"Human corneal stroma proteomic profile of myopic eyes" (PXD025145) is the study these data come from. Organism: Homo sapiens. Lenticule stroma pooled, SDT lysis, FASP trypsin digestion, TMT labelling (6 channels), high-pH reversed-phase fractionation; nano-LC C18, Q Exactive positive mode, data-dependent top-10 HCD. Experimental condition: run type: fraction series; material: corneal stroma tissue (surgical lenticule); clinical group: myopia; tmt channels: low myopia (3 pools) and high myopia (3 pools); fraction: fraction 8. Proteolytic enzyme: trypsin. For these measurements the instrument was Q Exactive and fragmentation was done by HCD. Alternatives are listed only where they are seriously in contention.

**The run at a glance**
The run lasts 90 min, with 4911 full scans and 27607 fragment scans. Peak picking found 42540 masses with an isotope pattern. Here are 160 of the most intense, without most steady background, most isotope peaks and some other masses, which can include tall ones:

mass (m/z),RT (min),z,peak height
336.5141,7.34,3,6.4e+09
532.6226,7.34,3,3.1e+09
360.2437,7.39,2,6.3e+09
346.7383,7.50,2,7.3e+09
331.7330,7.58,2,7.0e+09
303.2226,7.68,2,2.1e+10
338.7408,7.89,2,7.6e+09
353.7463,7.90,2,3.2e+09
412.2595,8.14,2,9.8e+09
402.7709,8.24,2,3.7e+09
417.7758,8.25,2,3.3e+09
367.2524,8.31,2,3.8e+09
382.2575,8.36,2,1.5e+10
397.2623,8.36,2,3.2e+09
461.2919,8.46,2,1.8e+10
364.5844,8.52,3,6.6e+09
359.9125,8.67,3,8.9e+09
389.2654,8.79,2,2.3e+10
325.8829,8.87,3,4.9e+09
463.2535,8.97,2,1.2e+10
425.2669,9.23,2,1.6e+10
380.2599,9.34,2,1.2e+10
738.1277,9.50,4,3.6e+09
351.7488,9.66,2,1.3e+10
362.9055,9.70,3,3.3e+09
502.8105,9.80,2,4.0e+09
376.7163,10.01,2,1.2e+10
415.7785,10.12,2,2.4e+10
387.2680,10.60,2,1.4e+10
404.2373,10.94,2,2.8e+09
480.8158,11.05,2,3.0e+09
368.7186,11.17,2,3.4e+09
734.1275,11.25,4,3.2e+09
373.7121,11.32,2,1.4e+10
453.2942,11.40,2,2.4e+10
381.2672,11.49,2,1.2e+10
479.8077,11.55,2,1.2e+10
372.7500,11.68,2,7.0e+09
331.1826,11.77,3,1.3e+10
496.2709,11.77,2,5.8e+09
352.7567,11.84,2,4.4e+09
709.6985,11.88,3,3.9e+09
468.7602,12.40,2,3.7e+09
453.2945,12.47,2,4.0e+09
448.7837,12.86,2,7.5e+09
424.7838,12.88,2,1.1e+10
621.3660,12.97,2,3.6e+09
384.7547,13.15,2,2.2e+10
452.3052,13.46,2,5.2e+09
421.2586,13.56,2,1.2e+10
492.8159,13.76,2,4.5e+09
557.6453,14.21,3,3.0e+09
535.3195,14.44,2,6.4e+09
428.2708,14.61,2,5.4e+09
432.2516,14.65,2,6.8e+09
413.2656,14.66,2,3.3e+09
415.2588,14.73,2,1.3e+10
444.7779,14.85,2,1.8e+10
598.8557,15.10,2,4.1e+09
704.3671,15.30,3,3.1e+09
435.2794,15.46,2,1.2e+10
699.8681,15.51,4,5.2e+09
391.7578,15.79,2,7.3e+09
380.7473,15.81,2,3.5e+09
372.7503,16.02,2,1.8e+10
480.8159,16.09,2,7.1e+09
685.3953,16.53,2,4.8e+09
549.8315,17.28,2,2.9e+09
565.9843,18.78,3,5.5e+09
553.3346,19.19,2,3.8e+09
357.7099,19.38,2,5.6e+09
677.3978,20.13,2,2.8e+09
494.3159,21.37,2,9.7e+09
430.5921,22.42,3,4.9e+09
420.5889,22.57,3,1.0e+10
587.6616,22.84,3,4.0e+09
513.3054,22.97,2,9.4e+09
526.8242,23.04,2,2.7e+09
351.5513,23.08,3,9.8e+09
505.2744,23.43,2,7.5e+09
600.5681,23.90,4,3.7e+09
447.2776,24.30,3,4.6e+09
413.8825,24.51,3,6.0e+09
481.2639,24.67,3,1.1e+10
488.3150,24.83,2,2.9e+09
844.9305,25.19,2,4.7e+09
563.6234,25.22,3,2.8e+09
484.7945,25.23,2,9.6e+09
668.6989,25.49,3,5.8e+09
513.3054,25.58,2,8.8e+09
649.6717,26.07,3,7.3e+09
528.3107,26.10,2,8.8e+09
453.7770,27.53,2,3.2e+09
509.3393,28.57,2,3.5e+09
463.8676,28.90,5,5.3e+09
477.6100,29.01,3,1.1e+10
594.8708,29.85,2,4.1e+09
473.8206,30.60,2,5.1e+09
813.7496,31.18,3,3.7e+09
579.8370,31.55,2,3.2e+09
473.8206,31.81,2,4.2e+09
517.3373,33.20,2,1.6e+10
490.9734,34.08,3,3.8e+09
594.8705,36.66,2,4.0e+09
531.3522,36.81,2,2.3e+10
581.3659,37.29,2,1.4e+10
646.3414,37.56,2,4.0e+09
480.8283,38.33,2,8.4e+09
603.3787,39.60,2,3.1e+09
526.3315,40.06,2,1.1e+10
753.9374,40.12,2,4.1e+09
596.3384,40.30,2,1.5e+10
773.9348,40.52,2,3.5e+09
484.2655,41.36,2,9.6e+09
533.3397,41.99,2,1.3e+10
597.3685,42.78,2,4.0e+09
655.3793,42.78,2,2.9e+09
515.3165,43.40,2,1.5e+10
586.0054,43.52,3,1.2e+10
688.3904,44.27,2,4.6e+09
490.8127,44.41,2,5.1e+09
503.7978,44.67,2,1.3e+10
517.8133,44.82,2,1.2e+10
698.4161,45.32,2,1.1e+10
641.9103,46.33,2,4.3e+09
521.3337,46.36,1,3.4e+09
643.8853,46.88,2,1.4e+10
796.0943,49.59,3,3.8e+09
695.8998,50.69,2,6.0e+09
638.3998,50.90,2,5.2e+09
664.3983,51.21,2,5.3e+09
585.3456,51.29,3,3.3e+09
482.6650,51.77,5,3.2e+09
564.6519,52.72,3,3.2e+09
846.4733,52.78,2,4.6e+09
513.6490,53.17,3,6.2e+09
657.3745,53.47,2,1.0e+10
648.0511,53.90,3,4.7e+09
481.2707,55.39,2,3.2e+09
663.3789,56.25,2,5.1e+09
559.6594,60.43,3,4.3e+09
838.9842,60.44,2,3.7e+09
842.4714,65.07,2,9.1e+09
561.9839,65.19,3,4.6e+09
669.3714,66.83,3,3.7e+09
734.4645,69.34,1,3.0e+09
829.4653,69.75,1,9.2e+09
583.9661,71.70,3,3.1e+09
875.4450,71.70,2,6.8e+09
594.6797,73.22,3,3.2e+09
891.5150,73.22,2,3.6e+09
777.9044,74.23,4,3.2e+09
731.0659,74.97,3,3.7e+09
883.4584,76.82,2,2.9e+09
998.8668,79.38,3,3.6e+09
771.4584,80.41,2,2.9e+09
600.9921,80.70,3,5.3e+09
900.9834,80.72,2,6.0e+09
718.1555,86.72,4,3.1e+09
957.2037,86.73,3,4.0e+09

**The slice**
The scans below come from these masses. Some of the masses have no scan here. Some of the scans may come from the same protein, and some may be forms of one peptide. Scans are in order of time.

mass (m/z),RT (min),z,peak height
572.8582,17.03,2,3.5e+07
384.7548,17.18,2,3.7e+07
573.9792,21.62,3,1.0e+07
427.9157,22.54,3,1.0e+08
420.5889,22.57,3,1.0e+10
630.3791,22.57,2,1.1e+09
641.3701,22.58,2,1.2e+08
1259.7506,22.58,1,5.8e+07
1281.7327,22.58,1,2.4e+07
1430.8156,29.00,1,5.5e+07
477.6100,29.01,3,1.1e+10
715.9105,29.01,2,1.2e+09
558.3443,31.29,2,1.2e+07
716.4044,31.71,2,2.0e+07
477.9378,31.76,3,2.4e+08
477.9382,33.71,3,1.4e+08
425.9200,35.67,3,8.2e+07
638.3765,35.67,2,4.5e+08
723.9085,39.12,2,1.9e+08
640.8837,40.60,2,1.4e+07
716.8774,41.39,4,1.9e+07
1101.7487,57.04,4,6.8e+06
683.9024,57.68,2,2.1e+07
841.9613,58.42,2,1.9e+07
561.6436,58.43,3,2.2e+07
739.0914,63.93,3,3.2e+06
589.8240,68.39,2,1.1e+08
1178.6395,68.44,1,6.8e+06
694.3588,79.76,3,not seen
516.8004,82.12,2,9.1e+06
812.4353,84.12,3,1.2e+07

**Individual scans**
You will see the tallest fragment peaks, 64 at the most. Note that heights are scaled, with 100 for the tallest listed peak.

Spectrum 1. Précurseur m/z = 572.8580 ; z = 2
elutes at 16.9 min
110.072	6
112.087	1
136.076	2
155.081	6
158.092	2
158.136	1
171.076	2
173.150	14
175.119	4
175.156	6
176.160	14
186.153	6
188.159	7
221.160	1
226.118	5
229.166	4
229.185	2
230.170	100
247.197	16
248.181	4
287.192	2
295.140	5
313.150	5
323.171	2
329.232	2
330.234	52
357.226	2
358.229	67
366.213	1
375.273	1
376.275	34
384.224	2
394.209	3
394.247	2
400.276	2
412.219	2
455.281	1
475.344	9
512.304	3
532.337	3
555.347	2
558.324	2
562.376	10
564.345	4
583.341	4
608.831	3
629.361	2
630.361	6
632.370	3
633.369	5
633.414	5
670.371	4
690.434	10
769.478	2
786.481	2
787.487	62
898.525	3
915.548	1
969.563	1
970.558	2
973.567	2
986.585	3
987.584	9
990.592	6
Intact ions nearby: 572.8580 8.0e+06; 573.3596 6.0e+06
Rank 1: (+229.16)-QPGASVK(+229.16), probability 98%
Source protein: Probable non-functional immunoglobulin heavy variable 7-81 (IGHV7-81, A0A0B4J1V7)
Ion assignments: [(376.275, "y(1)+"), (475.344, "y(2)+"), (562.376, "y(3)+"), (633.414, "y(4)+"), (690.434, "y(5)+"), (787.487, "y(6)+"), (394.247, "y(6)++"), (358.229, "b(1)+"), (455.281, "b(2)+"), (512.304, "b(3)+"), (583.341, "b(4)+"), (670.371, "b(5)+"), (769.478, "y(6)-H2O+"), (330.234, "a(1)+"), (555.347, "a(4)+"), (564.345, "precursor-NH3++"), (155.081, "internal PG"), (226.118, "internal PGA"), (313.150, "internal PGAS"), (412.219, "internal PGASV"), (230.170, "whole tag")]

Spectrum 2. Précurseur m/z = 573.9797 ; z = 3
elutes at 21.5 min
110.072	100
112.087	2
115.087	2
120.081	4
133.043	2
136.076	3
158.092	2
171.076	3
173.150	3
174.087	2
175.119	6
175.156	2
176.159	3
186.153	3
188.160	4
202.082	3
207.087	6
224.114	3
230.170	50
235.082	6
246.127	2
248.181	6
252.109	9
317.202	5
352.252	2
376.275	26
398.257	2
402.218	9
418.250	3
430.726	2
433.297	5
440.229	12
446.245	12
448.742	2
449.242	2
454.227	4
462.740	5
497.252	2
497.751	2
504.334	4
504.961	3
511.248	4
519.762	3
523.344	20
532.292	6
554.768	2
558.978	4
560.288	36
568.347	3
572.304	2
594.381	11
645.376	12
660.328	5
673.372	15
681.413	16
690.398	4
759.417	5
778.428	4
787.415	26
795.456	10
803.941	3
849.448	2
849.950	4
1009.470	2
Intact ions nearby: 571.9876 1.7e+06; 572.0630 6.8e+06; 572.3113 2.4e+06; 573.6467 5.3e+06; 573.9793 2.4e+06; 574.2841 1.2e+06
Rank 1: (+229.16)-SENINHNSAFK(+229.16) selected as M+1, probability 99%
Source protein: Complement component C6 (C6, P13671)
Ion assignments: [(376.275, "y(1)+"), (523.344, "y(2)+"), (594.381, "y(3)+"), (681.413, "y(4)+"), (795.456, "y(5)+"), (317.202, "b(1)+"), (446.245, "b(2)+"), (560.288, "b(3)+"), (673.372, "b(4)+"), (787.415, "b(5)+"), (462.740, "b(6)++"), (519.762, "b(7)++"), (778.428, "y(5)-NH3+"), (454.227, "b(6)-NH3++"), (511.248, "b(7)-NH3++"), (554.768, "b(8)-NH3++"), (418.250, "a(2)+"), (532.292, "a(3)+"), (645.376, "a(4)+"), (759.417, "a(5)+"), (174.087, "internal NS-CO"), (202.082, "internal NS"), (224.114, "internal NH-CO"), (252.109, "internal NH"), (110.072, "H immonium"), (120.081, "F immonium"), (230.170, "whole tag")]

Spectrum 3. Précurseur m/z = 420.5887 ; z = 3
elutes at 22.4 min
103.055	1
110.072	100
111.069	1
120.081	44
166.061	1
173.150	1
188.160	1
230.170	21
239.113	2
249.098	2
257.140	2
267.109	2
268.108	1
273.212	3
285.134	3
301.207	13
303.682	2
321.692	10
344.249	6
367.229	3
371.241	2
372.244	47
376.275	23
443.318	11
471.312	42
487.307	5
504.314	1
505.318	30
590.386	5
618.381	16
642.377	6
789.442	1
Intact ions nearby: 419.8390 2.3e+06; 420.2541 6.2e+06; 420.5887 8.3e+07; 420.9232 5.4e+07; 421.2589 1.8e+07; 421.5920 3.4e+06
Rank 1: (+229.16)-AAVFHEK(+229.16), probability 99%
Source protein: Collagen alpha-2(VI) chain (COL6A2, P12110)
Ion assignments: [(376.275, "y(1)+"), (505.318, "y(2)+"), (642.377, "y(3)+"), (321.692, "y(3)++"), (789.442, "y(4)+"), (301.207, "b(1)+"), (372.244, "b(2)+"), (471.312, "b(3)+"), (618.381, "b(4)+"), (487.307, "y(2)-H2O+"), (273.212, "a(1)+"), (344.249, "a(2)+"), (443.318, "a(3)+"), (590.386, "a(4)+"), (239.113, "internal HE-CO"), (249.098, "internal HE-H2O"), (257.140, "internal FH-CO"), (267.109, "internal HE"), (285.134, "internal FH"), (110.072, "H immonium"), (120.081, "F immonium"), (230.170, "whole tag")]

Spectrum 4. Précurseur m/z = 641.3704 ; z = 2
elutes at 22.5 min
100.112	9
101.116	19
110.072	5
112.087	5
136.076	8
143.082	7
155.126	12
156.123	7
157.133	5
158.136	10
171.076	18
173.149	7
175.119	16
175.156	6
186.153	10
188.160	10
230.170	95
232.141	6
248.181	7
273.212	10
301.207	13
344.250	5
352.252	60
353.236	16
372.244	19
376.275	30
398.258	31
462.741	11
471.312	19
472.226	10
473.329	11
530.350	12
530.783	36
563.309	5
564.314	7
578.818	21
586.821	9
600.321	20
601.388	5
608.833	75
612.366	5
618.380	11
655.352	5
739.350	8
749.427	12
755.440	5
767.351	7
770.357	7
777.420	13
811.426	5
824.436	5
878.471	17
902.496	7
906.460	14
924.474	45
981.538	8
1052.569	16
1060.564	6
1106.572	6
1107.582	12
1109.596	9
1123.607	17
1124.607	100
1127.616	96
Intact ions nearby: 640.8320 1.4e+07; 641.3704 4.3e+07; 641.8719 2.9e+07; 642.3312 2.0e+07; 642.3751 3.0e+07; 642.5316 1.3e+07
Rank 1: (+229.16)-AAVFHEK(+229.16) with a sodium ion in place of a proton (+21.982 Da) (unlocalised), probability 40%
Source protein: Collagen alpha-2(VI) chain (COL6A2, P12110), if the peptide is right
Ion assignments: [(376.275, "y(1)+"), (811.426, "y(4)+"), (981.538, "y(6)+"), (301.207, "b(1)+"), (372.244, "b(2)+"), (471.312, "b(3)+"), (618.380, "b(4)+"), (755.440, "b(5)+"), (906.460, "b(6)+"), (273.212, "a(1)+"), (344.250, "a(2)+"), (878.471, "a(6)+"), (110.072, "H immonium"), (230.170, "whole tag")]

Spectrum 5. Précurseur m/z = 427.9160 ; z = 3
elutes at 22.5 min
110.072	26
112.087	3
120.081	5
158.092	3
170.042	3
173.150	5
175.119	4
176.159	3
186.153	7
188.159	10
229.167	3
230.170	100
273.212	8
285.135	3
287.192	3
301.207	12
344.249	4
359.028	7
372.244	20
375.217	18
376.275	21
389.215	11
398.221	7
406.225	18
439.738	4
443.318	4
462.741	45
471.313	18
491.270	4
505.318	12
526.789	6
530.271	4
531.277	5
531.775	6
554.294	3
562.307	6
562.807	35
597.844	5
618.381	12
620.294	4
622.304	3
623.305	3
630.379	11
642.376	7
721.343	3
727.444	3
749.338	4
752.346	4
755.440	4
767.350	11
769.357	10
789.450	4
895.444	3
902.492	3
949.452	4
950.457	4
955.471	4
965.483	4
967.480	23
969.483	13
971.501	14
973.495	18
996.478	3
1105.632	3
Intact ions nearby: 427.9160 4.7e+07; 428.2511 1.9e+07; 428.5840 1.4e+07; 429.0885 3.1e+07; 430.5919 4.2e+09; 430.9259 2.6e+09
Compared with scan 3, this peptide measures about 21.98 Da heavier. Recurring here: that scan's b(1)+, b(2)+, b(3)+, b(4)+ and y(1)+.
Rank 1: (+229.16)-AAVFHEK(+229.16) plus a sodium ion in place of a proton (+21.982 Da), site not determined, probability 90%
Source protein: Collagen alpha-2(VI) chain (COL6A2, P12110)
Ion assignments: [(376.275, "y(1)+"), (491.270, "y(6)++"), (301.207, "b(1)+"), (372.244, "b(2)+"), (471.313, "b(3)+"), (618.381, "b(4)+"), (755.440, "b(5)+"), (273.212, "a(1)+"), (344.249, "a(2)+"), (443.318, "a(3)+"), (727.444, "a(5)+"), (110.072, "H immonium"), (120.081, "F immonium"), (230.170, "whole tag")]

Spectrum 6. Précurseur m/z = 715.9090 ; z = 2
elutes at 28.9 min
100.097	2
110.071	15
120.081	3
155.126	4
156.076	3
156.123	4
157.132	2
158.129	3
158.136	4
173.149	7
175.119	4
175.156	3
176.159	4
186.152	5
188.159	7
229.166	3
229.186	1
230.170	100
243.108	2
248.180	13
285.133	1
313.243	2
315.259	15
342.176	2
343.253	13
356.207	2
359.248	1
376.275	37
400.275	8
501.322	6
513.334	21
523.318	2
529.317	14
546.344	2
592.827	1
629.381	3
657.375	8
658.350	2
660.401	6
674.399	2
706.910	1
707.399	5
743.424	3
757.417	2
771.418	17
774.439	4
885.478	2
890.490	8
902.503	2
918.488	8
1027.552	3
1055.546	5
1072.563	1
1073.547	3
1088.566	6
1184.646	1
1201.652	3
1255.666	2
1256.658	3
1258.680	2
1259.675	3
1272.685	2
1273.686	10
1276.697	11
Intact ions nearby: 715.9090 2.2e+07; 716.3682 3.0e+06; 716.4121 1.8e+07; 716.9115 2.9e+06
Rank 1: (+229.16)-LGEQNFHK(+229.16), probability 99%
Source protein: Collagen alpha-2(VI) chain (COL6A2, P12110)
Ion assignments: [(376.275, "y(1)+"), (513.334, "y(2)+"), (660.401, "y(3)+"), (774.439, "y(4)+"), (902.503, "y(5)+"), (1088.566, "y(7)+"), (343.253, "b(1)+"), (400.275, "b(2)+"), (529.317, "b(3)+"), (657.375, "b(4)+"), (771.418, "b(5)+"), (918.488, "b(6)+"), (1055.546, "b(7)+"), (359.248, "y(1)-NH3+"), (757.417, "y(4)-NH3+"), (885.478, "y(5)-NH3+"), (315.259, "a(1)+"), (501.322, "a(3)+"), (629.381, "a(4)+"), (743.424, "a(5)+"), (890.490, "a(6)+"), (1027.552, "a(7)+"), (706.910, "precursor-H2O++"), (707.399, "precursor-NH3++"), (243.108, "internal QN"), (285.133, "internal FH"), (110.071, "H immonium"), (120.081, "F immonium"), (230.170, "whole tag")]

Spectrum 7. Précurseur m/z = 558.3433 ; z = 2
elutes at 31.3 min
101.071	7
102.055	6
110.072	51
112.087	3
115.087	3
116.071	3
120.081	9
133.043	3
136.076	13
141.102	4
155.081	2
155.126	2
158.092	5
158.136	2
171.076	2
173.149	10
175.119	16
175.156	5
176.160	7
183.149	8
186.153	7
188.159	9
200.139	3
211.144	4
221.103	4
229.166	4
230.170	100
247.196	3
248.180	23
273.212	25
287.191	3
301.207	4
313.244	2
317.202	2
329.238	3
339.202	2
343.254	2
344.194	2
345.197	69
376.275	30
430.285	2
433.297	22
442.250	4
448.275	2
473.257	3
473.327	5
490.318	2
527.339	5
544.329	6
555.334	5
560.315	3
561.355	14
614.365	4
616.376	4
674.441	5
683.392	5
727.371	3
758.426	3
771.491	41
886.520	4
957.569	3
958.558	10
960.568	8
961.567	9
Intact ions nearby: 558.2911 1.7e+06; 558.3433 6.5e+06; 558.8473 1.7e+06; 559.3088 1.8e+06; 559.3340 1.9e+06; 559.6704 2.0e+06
Rank 1: (+229.16)-DRSPVRR selected as M+1, probability 90%
Source protein: Putative PWWP domain-containing DNA repair factor 4 (PWWP4, A0A494C071)
Ion assignments: [(175.119, "y(1)+"), (430.285, "y(3)+"), (527.339, "y(4)+"), (614.365, "y(5)+"), (345.197, "b(1)+"), (158.092, "y(1)-NH3+"), (317.202, "a(1)+"), (112.087, "R-NH3 immonium"), (230.170, "whole tag")]

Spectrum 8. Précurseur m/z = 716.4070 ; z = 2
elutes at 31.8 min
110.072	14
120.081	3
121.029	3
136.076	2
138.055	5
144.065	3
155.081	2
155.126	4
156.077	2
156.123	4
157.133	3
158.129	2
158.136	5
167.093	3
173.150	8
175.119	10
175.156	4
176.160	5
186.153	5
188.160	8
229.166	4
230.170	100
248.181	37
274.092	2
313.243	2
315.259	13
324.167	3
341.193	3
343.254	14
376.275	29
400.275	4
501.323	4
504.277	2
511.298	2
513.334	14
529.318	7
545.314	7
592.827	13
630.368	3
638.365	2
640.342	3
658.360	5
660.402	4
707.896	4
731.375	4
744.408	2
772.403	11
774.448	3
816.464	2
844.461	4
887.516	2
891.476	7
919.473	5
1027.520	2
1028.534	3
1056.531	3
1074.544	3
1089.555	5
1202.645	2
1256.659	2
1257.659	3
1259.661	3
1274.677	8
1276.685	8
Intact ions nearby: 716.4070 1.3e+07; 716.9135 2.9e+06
Compared with scan 6, this peptide measures about 1.00 Da heavier. The peaks in common include scan 6's b(1)+, b(2)+, b(3)+, y(1)+, y(2)+, y(3)+ and y(4)+. Shifted by that mass: scan 6's b(4)+ to 658.360, b(5)+ to 772.403, b(6)+ to 919.473, b(7)+ to 1056.531, y(7)+ to 1089.555.
Rank 1: (+229.16)-LGEQ(+0.98)NFHK(+229.16), probability 90%
Source protein: Collagen alpha-2(VI) chain (COL6A2, P12110)
Ion assignments: [(376.275, "y(1)+"), (513.334, "y(2)+"), (660.402, "y(3)+"), (774.448, "y(4)+"), (1089.555, "y(7)+"), (343.254, "b(1)+"), (400.275, "b(2)+"), (529.318, "b(3)+"), (658.360, "b(4)+"), (772.403, "b(5)+"), (919.473, "b(6)+"), (1056.531, "b(7)+"), (315.259, "a(1)+"), (501.323, "a(3)+"), (630.368, "a(4)+"), (744.408, "a(5)+"), (891.476, "a(6)+"), (1028.534, "a(7)+"), (707.896, "precursor-NH3++"), (110.072, "H immonium"), (120.081, "F immonium"), (230.170, "whole tag")]

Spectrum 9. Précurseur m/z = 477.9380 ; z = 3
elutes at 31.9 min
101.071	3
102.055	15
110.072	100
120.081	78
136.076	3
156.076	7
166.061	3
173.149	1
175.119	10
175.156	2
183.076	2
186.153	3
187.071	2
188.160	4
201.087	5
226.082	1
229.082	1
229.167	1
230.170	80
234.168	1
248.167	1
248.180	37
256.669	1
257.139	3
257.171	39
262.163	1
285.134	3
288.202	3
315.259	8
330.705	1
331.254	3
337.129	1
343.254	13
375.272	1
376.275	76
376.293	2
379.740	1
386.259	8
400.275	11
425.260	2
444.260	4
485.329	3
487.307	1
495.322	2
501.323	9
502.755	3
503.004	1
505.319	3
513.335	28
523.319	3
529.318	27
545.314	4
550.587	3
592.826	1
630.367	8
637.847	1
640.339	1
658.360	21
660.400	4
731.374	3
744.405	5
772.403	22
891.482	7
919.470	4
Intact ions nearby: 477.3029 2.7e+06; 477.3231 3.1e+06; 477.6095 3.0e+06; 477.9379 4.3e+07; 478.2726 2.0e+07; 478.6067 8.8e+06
The same neutral mass as scan 8, in a different charge state and at about the same time. Shared peaks include that scan's b(2)+, b(3)+, b(4)+, b(5)+, b(6)+, y(1)+, y(2)+ and y(3)+.
Rank 1: (+229.16)-LGEQ(+0.98)NFHK(+229.16), probability 95%
Source protein: Collagen alpha-2(VI) chain (COL6A2, P12110)
Ion assignments: [(376.275, "y(1)+"), (513.335, "y(2)+"), (257.171, "y(2)++"), (660.400, "y(3)+"), (330.705, "y(3)++"), (343.254, "b(1)+"), (400.275, "b(2)+"), (529.318, "b(3)+"), (658.360, "b(4)+"), (772.403, "b(5)+"), (919.470, "b(6)+"), (495.322, "y(2)-H2O+"), (315.259, "a(1)+"), (501.323, "a(3)+"), (630.367, "a(4)+"), (744.405, "a(5)+"), (891.482, "a(6)+"), (187.071, "internal GE"), (257.139, "internal FH-CO"), (285.134, "internal FH"), (102.055, "E immonium"), (110.072, "H immonium"), (120.081, "F immonium"), (230.170, "whole tag")]

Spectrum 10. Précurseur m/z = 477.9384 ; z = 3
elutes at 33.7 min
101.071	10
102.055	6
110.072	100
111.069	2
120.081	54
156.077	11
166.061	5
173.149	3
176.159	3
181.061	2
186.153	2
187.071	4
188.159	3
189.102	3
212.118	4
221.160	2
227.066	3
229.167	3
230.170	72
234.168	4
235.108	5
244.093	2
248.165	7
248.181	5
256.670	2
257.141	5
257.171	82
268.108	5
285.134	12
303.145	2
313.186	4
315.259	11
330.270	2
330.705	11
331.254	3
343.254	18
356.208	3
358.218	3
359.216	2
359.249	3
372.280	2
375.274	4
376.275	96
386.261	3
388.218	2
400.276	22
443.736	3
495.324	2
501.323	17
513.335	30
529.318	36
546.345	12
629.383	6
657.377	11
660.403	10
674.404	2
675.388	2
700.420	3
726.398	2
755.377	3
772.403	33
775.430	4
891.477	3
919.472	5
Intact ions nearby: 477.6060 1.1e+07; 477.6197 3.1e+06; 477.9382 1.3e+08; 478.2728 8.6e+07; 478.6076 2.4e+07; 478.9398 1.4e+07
The same precursor as scan 9, but 2 min later. A modification may sit on another residue here, which would move the fragments between the two sites. The peaks in common include that scan's b(3)+, b(5)+, b(6)+, y(1)+, y(2)+, y(2)++, y(3)+ and y(3)++.
Rank 1: (+229.16)-LGEQN(+0.98)FHK(+229.16), probability 99%
Source protein: Collagen alpha-2(VI) chain (COL6A2, P12110)
Ion assignments: [(376.275, "y(1)+"), (513.335, "y(2)+"), (257.171, "y(2)++"), (660.403, "y(3)+"), (330.705, "y(3)++"), (775.430, "y(4)+"), (388.218, "y(4)++"), (343.254, "b(1)+"), (400.276, "b(2)+"), (529.318, "b(3)+"), (657.377, "b(4)+"), (772.403, "b(5)+"), (919.472, "b(6)+"), (359.249, "y(1)-NH3+"), (495.324, "y(2)-H2O+"), (443.736, "y(5)-NH3++"), (755.377, "b(5)-NH3+"), (315.259, "a(1)+"), (372.280, "a(2)+"), (501.323, "a(3)+"), (629.383, "a(4)+"), (891.477, "a(6)+"), (187.071, "internal GE"), (244.093, "internal QN(+0.98)"), (257.141, "internal FH-CO"), (285.134, "internal FH"), (101.071, "Q immonium"), (102.055, "E immonium"), (110.072, "H immonium"), (120.081, "F immonium"), (230.170, "whole tag")]

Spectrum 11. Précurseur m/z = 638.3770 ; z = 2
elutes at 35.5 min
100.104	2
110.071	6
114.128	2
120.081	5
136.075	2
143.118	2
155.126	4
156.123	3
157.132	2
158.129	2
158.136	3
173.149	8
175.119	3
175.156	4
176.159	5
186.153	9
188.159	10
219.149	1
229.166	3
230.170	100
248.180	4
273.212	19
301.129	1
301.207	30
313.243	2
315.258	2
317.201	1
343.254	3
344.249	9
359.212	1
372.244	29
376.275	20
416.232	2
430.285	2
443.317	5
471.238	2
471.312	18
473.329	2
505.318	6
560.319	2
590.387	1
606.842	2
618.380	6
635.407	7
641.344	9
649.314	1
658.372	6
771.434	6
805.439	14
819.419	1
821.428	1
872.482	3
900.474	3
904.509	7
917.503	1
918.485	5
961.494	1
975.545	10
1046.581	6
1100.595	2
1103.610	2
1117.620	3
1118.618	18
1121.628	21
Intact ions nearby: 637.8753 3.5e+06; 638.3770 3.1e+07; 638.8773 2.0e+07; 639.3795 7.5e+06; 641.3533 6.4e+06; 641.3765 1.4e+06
Compared with scan 3, this peptide measures about 16.00 Da heavier. Recurring here: scan 3's b(1)+, b(2)+, b(3)+, b(4)+, y(1)+ and y(2)+. Shifted by that mass: that scan's y(3)+ to 658.372, y(4)+ to 805.439.
Rank 1: (+229.16)-AAVFH(+15.99)EK(+229.16), probability 90%
Source protein: Collagen alpha-2(VI) chain (COL6A2, P12110)
Ion assignments: [(376.275, "y(1)+"), (505.318, "y(2)+"), (658.372, "y(3)+"), (805.439, "y(4)+"), (904.509, "y(5)+"), (975.545, "y(6)+"), (301.207, "b(1)+"), (372.244, "b(2)+"), (471.312, "b(3)+"), (618.380, "b(4)+"), (771.434, "b(5)+"), (900.474, "b(6)+"), (641.344, "y(3)-NH3+"), (273.212, "a(1)+"), (344.249, "a(2)+"), (443.317, "a(3)+"), (590.387, "a(4)+"), (872.482, "a(6)+"), (301.129, "internal FH(+15.99)"), (471.238, "internal AVFH(+15.99)"), (110.071, "H immonium"), (120.081, "F immonium"), (230.170, "whole tag")]

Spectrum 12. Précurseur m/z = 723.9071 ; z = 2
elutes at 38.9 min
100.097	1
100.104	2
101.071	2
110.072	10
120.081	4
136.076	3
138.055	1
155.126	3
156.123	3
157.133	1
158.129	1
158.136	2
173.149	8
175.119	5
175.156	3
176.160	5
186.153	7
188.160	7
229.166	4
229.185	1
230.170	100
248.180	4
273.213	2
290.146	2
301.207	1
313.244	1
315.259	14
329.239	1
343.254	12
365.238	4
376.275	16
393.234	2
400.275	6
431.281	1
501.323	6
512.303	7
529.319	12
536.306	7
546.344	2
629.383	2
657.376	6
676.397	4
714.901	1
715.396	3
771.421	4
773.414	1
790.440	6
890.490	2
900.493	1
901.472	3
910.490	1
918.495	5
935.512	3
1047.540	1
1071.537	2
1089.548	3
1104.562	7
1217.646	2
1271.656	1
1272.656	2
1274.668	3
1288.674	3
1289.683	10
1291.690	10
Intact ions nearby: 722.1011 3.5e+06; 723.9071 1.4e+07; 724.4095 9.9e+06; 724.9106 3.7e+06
Relative to scan 6, this peptide measures about 16.00 Da heavier. Recurring here: scan 6's b(1)+, b(2)+, b(3)+, b(4)+, b(5)+, b(6)+ and y(1)+. Shifted by that mass: scan 6's b(7)+ to 1071.537, y(3)+ to 676.397, y(4)+ to 790.440, y(7)+ to 1104.562.
Rank 1: (+229.16)-LGEQNFH(+15.99)K(+229.16), probability 75%
Source protein: Collagen alpha-2(VI) chain (COL6A2, P12110), if the peptide is right
Ion assignments: [(376.275, "y(1)+"), (676.397, "y(3)+"), (790.440, "y(4)+"), (1047.540, "y(6)+"), (1104.562, "y(7)+"), (343.254, "b(1)+"), (400.275, "b(2)+"), (529.319, "b(3)+"), (657.376, "b(4)+"), (771.421, "b(5)+"), (918.495, "b(6)+"), (1071.537, "b(7)+"), (512.303, "y(2)-NH3+"), (773.414, "y(4)-NH3+"), (315.259, "a(1)+"), (501.323, "a(3)+"), (629.383, "a(4)+"), (890.490, "a(6)+"), (714.901, "precursor-H2O++"), (715.396, "precursor-NH3++"), (101.071, "Q immonium"), (110.072, "H immonium"), (120.081, "F immonium"), (230.170, "whole tag")]

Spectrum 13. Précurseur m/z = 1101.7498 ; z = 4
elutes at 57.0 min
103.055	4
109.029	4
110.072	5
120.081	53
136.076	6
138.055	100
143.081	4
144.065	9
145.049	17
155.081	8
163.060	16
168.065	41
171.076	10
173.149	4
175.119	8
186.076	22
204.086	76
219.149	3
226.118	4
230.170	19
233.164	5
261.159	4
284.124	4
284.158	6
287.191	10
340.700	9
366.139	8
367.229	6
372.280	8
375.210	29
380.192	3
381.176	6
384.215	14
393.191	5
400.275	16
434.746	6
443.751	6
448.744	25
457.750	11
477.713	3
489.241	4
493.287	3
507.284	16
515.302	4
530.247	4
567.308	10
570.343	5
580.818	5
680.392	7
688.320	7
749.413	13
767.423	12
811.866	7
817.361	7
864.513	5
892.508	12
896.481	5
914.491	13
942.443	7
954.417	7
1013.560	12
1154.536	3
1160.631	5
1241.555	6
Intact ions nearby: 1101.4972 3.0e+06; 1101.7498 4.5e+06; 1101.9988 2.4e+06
Rank 1: none found

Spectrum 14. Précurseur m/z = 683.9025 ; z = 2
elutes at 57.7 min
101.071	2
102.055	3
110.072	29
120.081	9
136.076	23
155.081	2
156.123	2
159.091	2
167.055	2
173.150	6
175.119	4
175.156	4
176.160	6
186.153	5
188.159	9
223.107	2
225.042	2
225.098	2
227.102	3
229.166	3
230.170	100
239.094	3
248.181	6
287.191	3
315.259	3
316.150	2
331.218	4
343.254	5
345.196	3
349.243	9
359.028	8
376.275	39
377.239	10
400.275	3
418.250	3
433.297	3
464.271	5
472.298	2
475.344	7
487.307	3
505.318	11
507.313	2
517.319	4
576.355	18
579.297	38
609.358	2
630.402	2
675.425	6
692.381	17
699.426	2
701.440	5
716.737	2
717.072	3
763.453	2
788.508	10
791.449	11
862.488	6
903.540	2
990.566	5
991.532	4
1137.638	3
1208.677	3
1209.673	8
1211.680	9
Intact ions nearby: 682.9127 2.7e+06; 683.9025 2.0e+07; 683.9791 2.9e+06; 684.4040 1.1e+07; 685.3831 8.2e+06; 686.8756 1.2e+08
Rank 1: (+229.16)-FSDLVAEK(+229.16), probability 99%
Source protein: Collagen alpha-2(VI) chain (COL6A2, P12110)
Ion assignments: [(376.275, "y(1)+"), (505.318, "y(2)+"), (576.355, "y(3)+"), (675.425, "y(4)+"), (788.508, "y(5)+"), (903.540, "y(6)+"), (990.566, "y(7)+"), (377.239, "b(1)+"), (464.271, "b(2)+"), (579.297, "b(3)+"), (692.381, "b(4)+"), (791.449, "b(5)+"), (862.488, "b(6)+"), (991.532, "b(7)+"), (487.307, "y(2)-H2O+"), (349.243, "a(1)+"), (763.453, "a(5)+"), (316.150, "internal SDL"), (102.055, "E immonium"), (120.081, "F immonium"), (230.170, "whole tag")]

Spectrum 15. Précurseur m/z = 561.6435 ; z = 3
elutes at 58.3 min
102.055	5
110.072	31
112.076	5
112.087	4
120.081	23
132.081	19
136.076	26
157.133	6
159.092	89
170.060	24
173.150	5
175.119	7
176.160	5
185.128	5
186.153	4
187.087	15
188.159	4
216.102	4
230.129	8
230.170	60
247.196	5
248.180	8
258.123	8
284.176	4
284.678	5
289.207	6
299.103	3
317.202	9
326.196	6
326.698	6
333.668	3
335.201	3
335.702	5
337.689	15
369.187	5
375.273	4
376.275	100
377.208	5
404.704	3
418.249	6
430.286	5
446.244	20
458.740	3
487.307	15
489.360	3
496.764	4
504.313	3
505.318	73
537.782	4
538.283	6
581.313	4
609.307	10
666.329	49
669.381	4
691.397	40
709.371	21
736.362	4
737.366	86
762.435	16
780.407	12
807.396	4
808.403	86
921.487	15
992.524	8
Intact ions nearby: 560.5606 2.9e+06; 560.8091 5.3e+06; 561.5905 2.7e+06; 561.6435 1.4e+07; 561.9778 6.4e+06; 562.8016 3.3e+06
Rank 1: (+229.16)-SEYGAALAWEK(+229.16), probability 99%
Source protein: Complement component C6 (C6, P13671)
Ion assignments: [(376.275, "y(1)+"), (505.318, "y(2)+"), (691.397, "y(3)+"), (762.435, "y(4)+"), (317.202, "b(1)+"), (446.244, "b(2)+"), (609.307, "b(3)+"), (666.329, "b(4)+"), (737.366, "b(5)+"), (808.403, "b(6)+"), (921.487, "b(7)+"), (992.524, "b(8)+"), (487.307, "y(2)-H2O+"), (337.689, "y(3)-NH3++"), (289.207, "a(1)+"), (418.249, "a(2)+"), (581.313, "a(3)+"), (709.371, "a(5)+"), (780.407, "a(6)+"), (157.133, "internal AL-CO"), (185.128, "internal AL"), (230.129, "internal AW-CO"), (258.123, "internal AW"), (102.055, "E immonium"), (136.076, "Y immonium"), (159.092, "W immonium"), (230.170, "whole tag")]

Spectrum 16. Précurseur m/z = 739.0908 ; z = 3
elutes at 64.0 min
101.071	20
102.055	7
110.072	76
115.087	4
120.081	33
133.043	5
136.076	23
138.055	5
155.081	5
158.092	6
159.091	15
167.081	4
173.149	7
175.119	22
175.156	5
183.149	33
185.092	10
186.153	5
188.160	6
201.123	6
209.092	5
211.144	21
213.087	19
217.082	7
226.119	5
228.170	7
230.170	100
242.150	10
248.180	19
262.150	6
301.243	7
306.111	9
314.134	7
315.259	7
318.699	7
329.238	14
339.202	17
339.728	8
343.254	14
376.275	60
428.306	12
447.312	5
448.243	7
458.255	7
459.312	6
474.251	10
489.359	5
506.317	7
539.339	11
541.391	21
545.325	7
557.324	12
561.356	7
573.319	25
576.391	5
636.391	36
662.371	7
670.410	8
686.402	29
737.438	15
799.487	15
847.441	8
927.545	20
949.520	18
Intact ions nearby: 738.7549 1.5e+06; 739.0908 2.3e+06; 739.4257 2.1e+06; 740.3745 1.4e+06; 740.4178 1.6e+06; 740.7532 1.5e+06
Rank 1: (+229.16)-DEVIK(+229.16)EVQEFYK(+229.16) selected as M+1, probability 40%
Source protein: CD9 antigen (CD9, P21926), if the peptide is right
Ion assignments: [(376.275, "y(1)+"), (539.339, "y(2)+"), (474.251, "b(2)+"), (573.319, "b(3)+"), (686.402, "b(4)+"), (636.391, "b(7)++"), (545.325, "a(3)+"), (101.071, "Q immonium"), (102.055, "E immonium"), (120.081, "F immonium"), (136.076, "Y immonium")]

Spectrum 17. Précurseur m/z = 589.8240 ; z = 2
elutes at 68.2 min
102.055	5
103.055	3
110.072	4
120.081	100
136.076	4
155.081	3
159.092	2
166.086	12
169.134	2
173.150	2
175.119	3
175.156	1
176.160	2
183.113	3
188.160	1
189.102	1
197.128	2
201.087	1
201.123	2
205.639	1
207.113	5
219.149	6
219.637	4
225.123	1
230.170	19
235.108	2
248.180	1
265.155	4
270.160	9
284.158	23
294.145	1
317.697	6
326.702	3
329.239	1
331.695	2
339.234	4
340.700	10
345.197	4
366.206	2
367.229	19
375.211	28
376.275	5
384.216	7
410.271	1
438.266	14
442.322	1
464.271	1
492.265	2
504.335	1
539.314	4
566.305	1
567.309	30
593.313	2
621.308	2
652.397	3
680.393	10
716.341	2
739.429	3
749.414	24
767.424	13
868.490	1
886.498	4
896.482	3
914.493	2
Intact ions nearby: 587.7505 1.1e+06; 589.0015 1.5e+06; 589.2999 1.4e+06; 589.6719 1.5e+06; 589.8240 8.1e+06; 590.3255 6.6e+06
Rank 1: (+229.16)-HAELSFVF, probability 99%
Source protein: Collagen alpha-2(VI) chain (COL6A2, P12110)
Ion assignments: [(166.086, "y(1)+"), (265.155, "y(2)+"), (367.229, "b(1)+"), (438.266, "b(2)+"), (567.309, "b(3)+"), (680.393, "b(4)+"), (340.700, "b(4)++"), (767.424, "b(5)+"), (384.216, "b(5)++"), (914.493, "b(6)+"), (331.695, "b(4)-H2O++"), (749.414, "b(5)-H2O+"), (375.211, "b(5)-H2O++"), (896.482, "b(6)-H2O+"), (339.234, "a(1)+"), (410.271, "a(2)+"), (539.314, "a(3)+"), (652.397, "a(4)+"), (739.429, "a(5)+"), (886.498, "a(6)+"), (183.113, "internal LS-H2O"), (201.087, "internal AE"), (201.123, "internal LS"), (207.113, "internal SF-CO"), (235.108, "internal SF"), (102.055, "E immonium"), (110.072, "H immonium"), (120.081, "F immonium"), (230.170, "whole tag")]

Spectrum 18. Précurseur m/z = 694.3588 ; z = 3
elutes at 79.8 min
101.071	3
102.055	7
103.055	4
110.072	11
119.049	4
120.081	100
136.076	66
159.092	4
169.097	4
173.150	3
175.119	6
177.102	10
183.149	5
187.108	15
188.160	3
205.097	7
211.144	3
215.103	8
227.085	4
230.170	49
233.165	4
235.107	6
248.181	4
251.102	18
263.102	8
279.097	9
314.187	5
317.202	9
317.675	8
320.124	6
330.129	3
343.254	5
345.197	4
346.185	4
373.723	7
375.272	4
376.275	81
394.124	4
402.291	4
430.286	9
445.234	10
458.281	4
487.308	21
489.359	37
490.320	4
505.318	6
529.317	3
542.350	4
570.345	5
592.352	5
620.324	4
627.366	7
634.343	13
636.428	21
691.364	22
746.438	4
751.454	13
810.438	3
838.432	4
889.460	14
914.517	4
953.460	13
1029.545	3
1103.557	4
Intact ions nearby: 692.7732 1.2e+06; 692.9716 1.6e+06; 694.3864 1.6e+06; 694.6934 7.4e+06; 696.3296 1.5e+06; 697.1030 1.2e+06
Rank 1: (+229.16)-SLGM(+15.99)GFDVDYDFLK(+229.16), probability 99%
Source protein: Inter-alpha-trypsin inhibitor heavy chain H2 (ITIH2, P19823)
Ion assignments: [(376.275, "y(1)+"), (489.359, "y(2)+"), (636.428, "y(3)+"), (751.454, "y(4)+"), (914.517, "y(5)+"), (1029.545, "y(6)+"), (317.202, "b(1)+"), (430.286, "b(2)+"), (487.308, "b(3)+"), (634.343, "b(4)+"), (691.364, "b(5)+"), (838.432, "b(6)+"), (953.460, "b(7)+"), (570.345, "b(4)-CH4SO+"), (627.366, "b(5)-CH4SO+"), (889.460, "b(7)-CH4SO+"), (1103.557, "b(9)-CH4SO+"), (402.291, "a(2)+"), (810.438, "a(6)+"), (177.102, "internal GF-CO"), (187.108, "internal DV-CO"), (205.097, "internal GF"), (215.103, "internal DV"), (235.107, "internal FD-CO"), (251.102, "internal DY-CO"), (263.102, "internal FD"), (279.097, "internal DY"), (320.124, "internal GFD"), (330.129, "internal DVD"), (394.124, "internal DYD"), (120.081, "F immonium"), (136.076, "Y immonium"), (230.170, "whole tag")]

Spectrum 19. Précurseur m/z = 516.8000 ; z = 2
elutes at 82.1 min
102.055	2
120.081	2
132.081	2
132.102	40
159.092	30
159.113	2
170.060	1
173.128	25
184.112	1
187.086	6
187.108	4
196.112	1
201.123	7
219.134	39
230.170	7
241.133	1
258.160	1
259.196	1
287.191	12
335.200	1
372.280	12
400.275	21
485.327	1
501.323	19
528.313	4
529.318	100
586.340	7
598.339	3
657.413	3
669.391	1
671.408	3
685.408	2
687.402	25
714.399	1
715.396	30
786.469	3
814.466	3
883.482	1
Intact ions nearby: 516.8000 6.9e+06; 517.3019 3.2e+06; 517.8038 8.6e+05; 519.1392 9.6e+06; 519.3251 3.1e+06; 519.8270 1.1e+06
Rank 1: (+229.16)-GLEWVSL, probability 99%
Source protein: Immunoglobulin heavy variable 3-43D (IGHV3-43D, P0DP04) (or a close relative)
Ion assignments: [(132.102, "y(1)+"), (219.134, "y(2)+"), (287.191, "b(1)+"), (400.275, "b(2)+"), (529.318, "b(3)+"), (715.396, "b(4)+"), (814.466, "b(5)+"), (201.123, "y(2)-H2O+"), (883.482, "b(6)-H2O+"), (259.196, "a(1)+"), (372.280, "a(2)+"), (501.323, "a(3)+"), (687.402, "a(4)+"), (786.469, "a(5)+"), (159.113, "internal VS-CO"), (187.108, "internal VS"), (102.055, "E immonium"), (159.092, "W immonium"), (230.170, "whole tag")]

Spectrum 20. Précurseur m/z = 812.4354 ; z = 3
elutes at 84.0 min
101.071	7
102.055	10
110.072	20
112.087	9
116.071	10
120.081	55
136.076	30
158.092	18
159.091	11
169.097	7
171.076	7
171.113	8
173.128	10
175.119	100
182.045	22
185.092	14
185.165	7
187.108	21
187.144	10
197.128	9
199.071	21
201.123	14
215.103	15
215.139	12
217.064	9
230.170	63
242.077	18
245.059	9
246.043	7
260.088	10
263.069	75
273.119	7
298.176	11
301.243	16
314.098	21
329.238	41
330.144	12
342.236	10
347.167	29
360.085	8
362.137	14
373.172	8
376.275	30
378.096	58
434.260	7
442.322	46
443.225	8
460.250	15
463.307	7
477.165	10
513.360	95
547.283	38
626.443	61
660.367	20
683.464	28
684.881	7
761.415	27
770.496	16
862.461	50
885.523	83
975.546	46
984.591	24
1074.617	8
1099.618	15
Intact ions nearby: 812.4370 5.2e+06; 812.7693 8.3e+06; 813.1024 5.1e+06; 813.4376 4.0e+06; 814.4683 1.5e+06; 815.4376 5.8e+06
Rank 1: (+229.16)-VLALGSDVDM(+15.99)DVLTTLSLGDR, probability 99%
Source protein: Collagen alpha-2(VI) chain (COL6A2, P12110)
Ion assignments: [(175.119, "y(1)+"), (347.167, "y(3)+"), (460.250, "y(4)+"), (547.283, "y(5)+"), (660.367, "y(6)+"), (761.415, "y(7)+"), (862.461, "y(8)+"), (975.546, "y(9)+"), (1074.617, "y(10)+"), (329.238, "b(1)+"), (442.322, "b(2)+"), (513.360, "b(3)+"), (626.443, "b(4)+"), (683.464, "b(5)+"), (770.496, "b(6)+"), (885.523, "b(7)+"), (984.591, "b(8)+"), (1099.618, "b(9)+"), (158.092, "y(1)-NH3+"), (273.119, "y(2)-NH3+"), (330.144, "y(3)-NH3+"), (443.225, "y(4)-NH3+"), (301.243, "a(1)+"), (171.113, "internal LG"), (173.128, "internal LS-CO"), (187.108, "internal DV-CO"), (187.144, "internal LT-CO"), (197.128, "internal LT-H2O"), (201.123, "internal LS"), (215.103, "internal DV"), (215.139, "internal LT"), (242.077, "internal GSD-H2O"), (260.088, "internal GSD"), (263.069, "internal DM(+15.99)"), (362.137, "internal VDM(+15.99)"), (373.172, "internal LGSD"), (378.096, "internal DM(+15.99)D"), (477.165, "internal DVDM(+15.99)"), (112.087, "R-NH3 immonium"), (230.170, "whole tag")]

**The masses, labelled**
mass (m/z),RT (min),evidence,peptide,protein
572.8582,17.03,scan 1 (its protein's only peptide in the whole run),(+229.16)-QPGASVK(+229.16),IGHV7-81 (rests on one peptide)
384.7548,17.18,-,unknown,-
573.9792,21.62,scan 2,(+229.16)-SENINHNSAFK(+229.16) selected as M+1,C6
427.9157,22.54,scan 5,"(+229.16)-AAVFHEK(+229.16) plus a sodium ion in place of a proton (+21.982 Da), site not determined",COL6A2
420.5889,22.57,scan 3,(+229.16)-AAVFHEK(+229.16),COL6A2
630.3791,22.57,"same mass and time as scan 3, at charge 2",(+229.16)-AAVFHEK(+229.16),COL6A2
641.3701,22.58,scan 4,(+229.16)-AAVFHEK(+229.16) with a sodium ion in place of a proton (+21.982 Da); the site is not settled (only a guess),"COL6A2, if the peptide is right"
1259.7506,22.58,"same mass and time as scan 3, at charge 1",(+229.16)-AAVFHEK(+229.16),COL6A2
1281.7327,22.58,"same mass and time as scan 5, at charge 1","(+229.16)-AAVFHEK(+229.16) and a sodium ion in place of a proton (+21.982 Da), position not fixed by the fragments",COL6A2
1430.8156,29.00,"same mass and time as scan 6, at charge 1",(+229.16)-LGEQNFHK(+229.16),COL6A2
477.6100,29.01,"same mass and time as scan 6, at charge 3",(+229.16)-LGEQNFHK(+229.16),COL6A2
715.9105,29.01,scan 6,(+229.16)-LGEQNFHK(+229.16),COL6A2
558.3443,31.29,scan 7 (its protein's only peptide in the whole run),(+229.16)-DRSPVRR selected as M+1,PWWP4 (rests on one peptide)
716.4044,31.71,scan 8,(+229.16)-LGEQ(+0.98)NFHK(+229.16),COL6A2
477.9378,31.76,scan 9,(+229.16)-LGEQ(+0.98)NFHK(+229.16),COL6A2
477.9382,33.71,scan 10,(+229.16)-LGEQN(+0.98)FHK(+229.16),COL6A2
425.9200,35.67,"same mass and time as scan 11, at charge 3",(+229.16)-AAVFH(+15.99)EK(+229.16),COL6A2
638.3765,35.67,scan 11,(+229.16)-AAVFH(+15.99)EK(+229.16),COL6A2
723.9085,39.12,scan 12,(+229.16)-LGEQNFH(+15.99)K(+229.16) (uncertain),"COL6A2, if the peptide is right"
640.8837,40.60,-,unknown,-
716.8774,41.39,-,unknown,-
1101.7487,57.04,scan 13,unknown,-
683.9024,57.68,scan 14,(+229.16)-FSDLVAEK(+229.16),COL6A2
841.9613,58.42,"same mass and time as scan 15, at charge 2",(+229.16)-SEYGAALAWEK(+229.16),C6
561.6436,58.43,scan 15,(+229.16)-SEYGAALAWEK(+229.16),C6
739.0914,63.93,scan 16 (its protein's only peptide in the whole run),(+229.16)-DEVIK(+229.16)EVQEFYK(+229.16) selected as M+1 (only a guess),"CD9, if the peptide is right (rests on one peptide)"
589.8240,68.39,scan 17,(+229.16)-HAELSFVF,COL6A2
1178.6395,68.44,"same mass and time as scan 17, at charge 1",(+229.16)-HAELSFVF,COL6A2
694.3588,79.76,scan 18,(+229.16)-SLGM(+15.99)GFDVDYDFLK(+229.16),ITIH2
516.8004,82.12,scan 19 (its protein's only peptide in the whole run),(+229.16)-GLEWVSL,IGHV3-43D (or a close relative) (rests on one peptide)
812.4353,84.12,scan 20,(+229.16)-VLALGSDVDM(+15.99)DVLTTLSLGDR,COL6A2

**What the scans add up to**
- Scans 2 and 15: 2 peptides of Complement component C6 (C6, P13671). These scans cover residues 290-300 and 449-459 of its 934 residues.
- Scans 3, 5, 6, 8, 9, 10, 11, 14, 17 and 20: 5 peptides of Collagen alpha-2(VI) chain (COL6A2, P12110). These scans cover residues 789-796, 844-851, 939-946 and 973-1000 of its 1019 residues. Scans 4 and 12 may belong here too.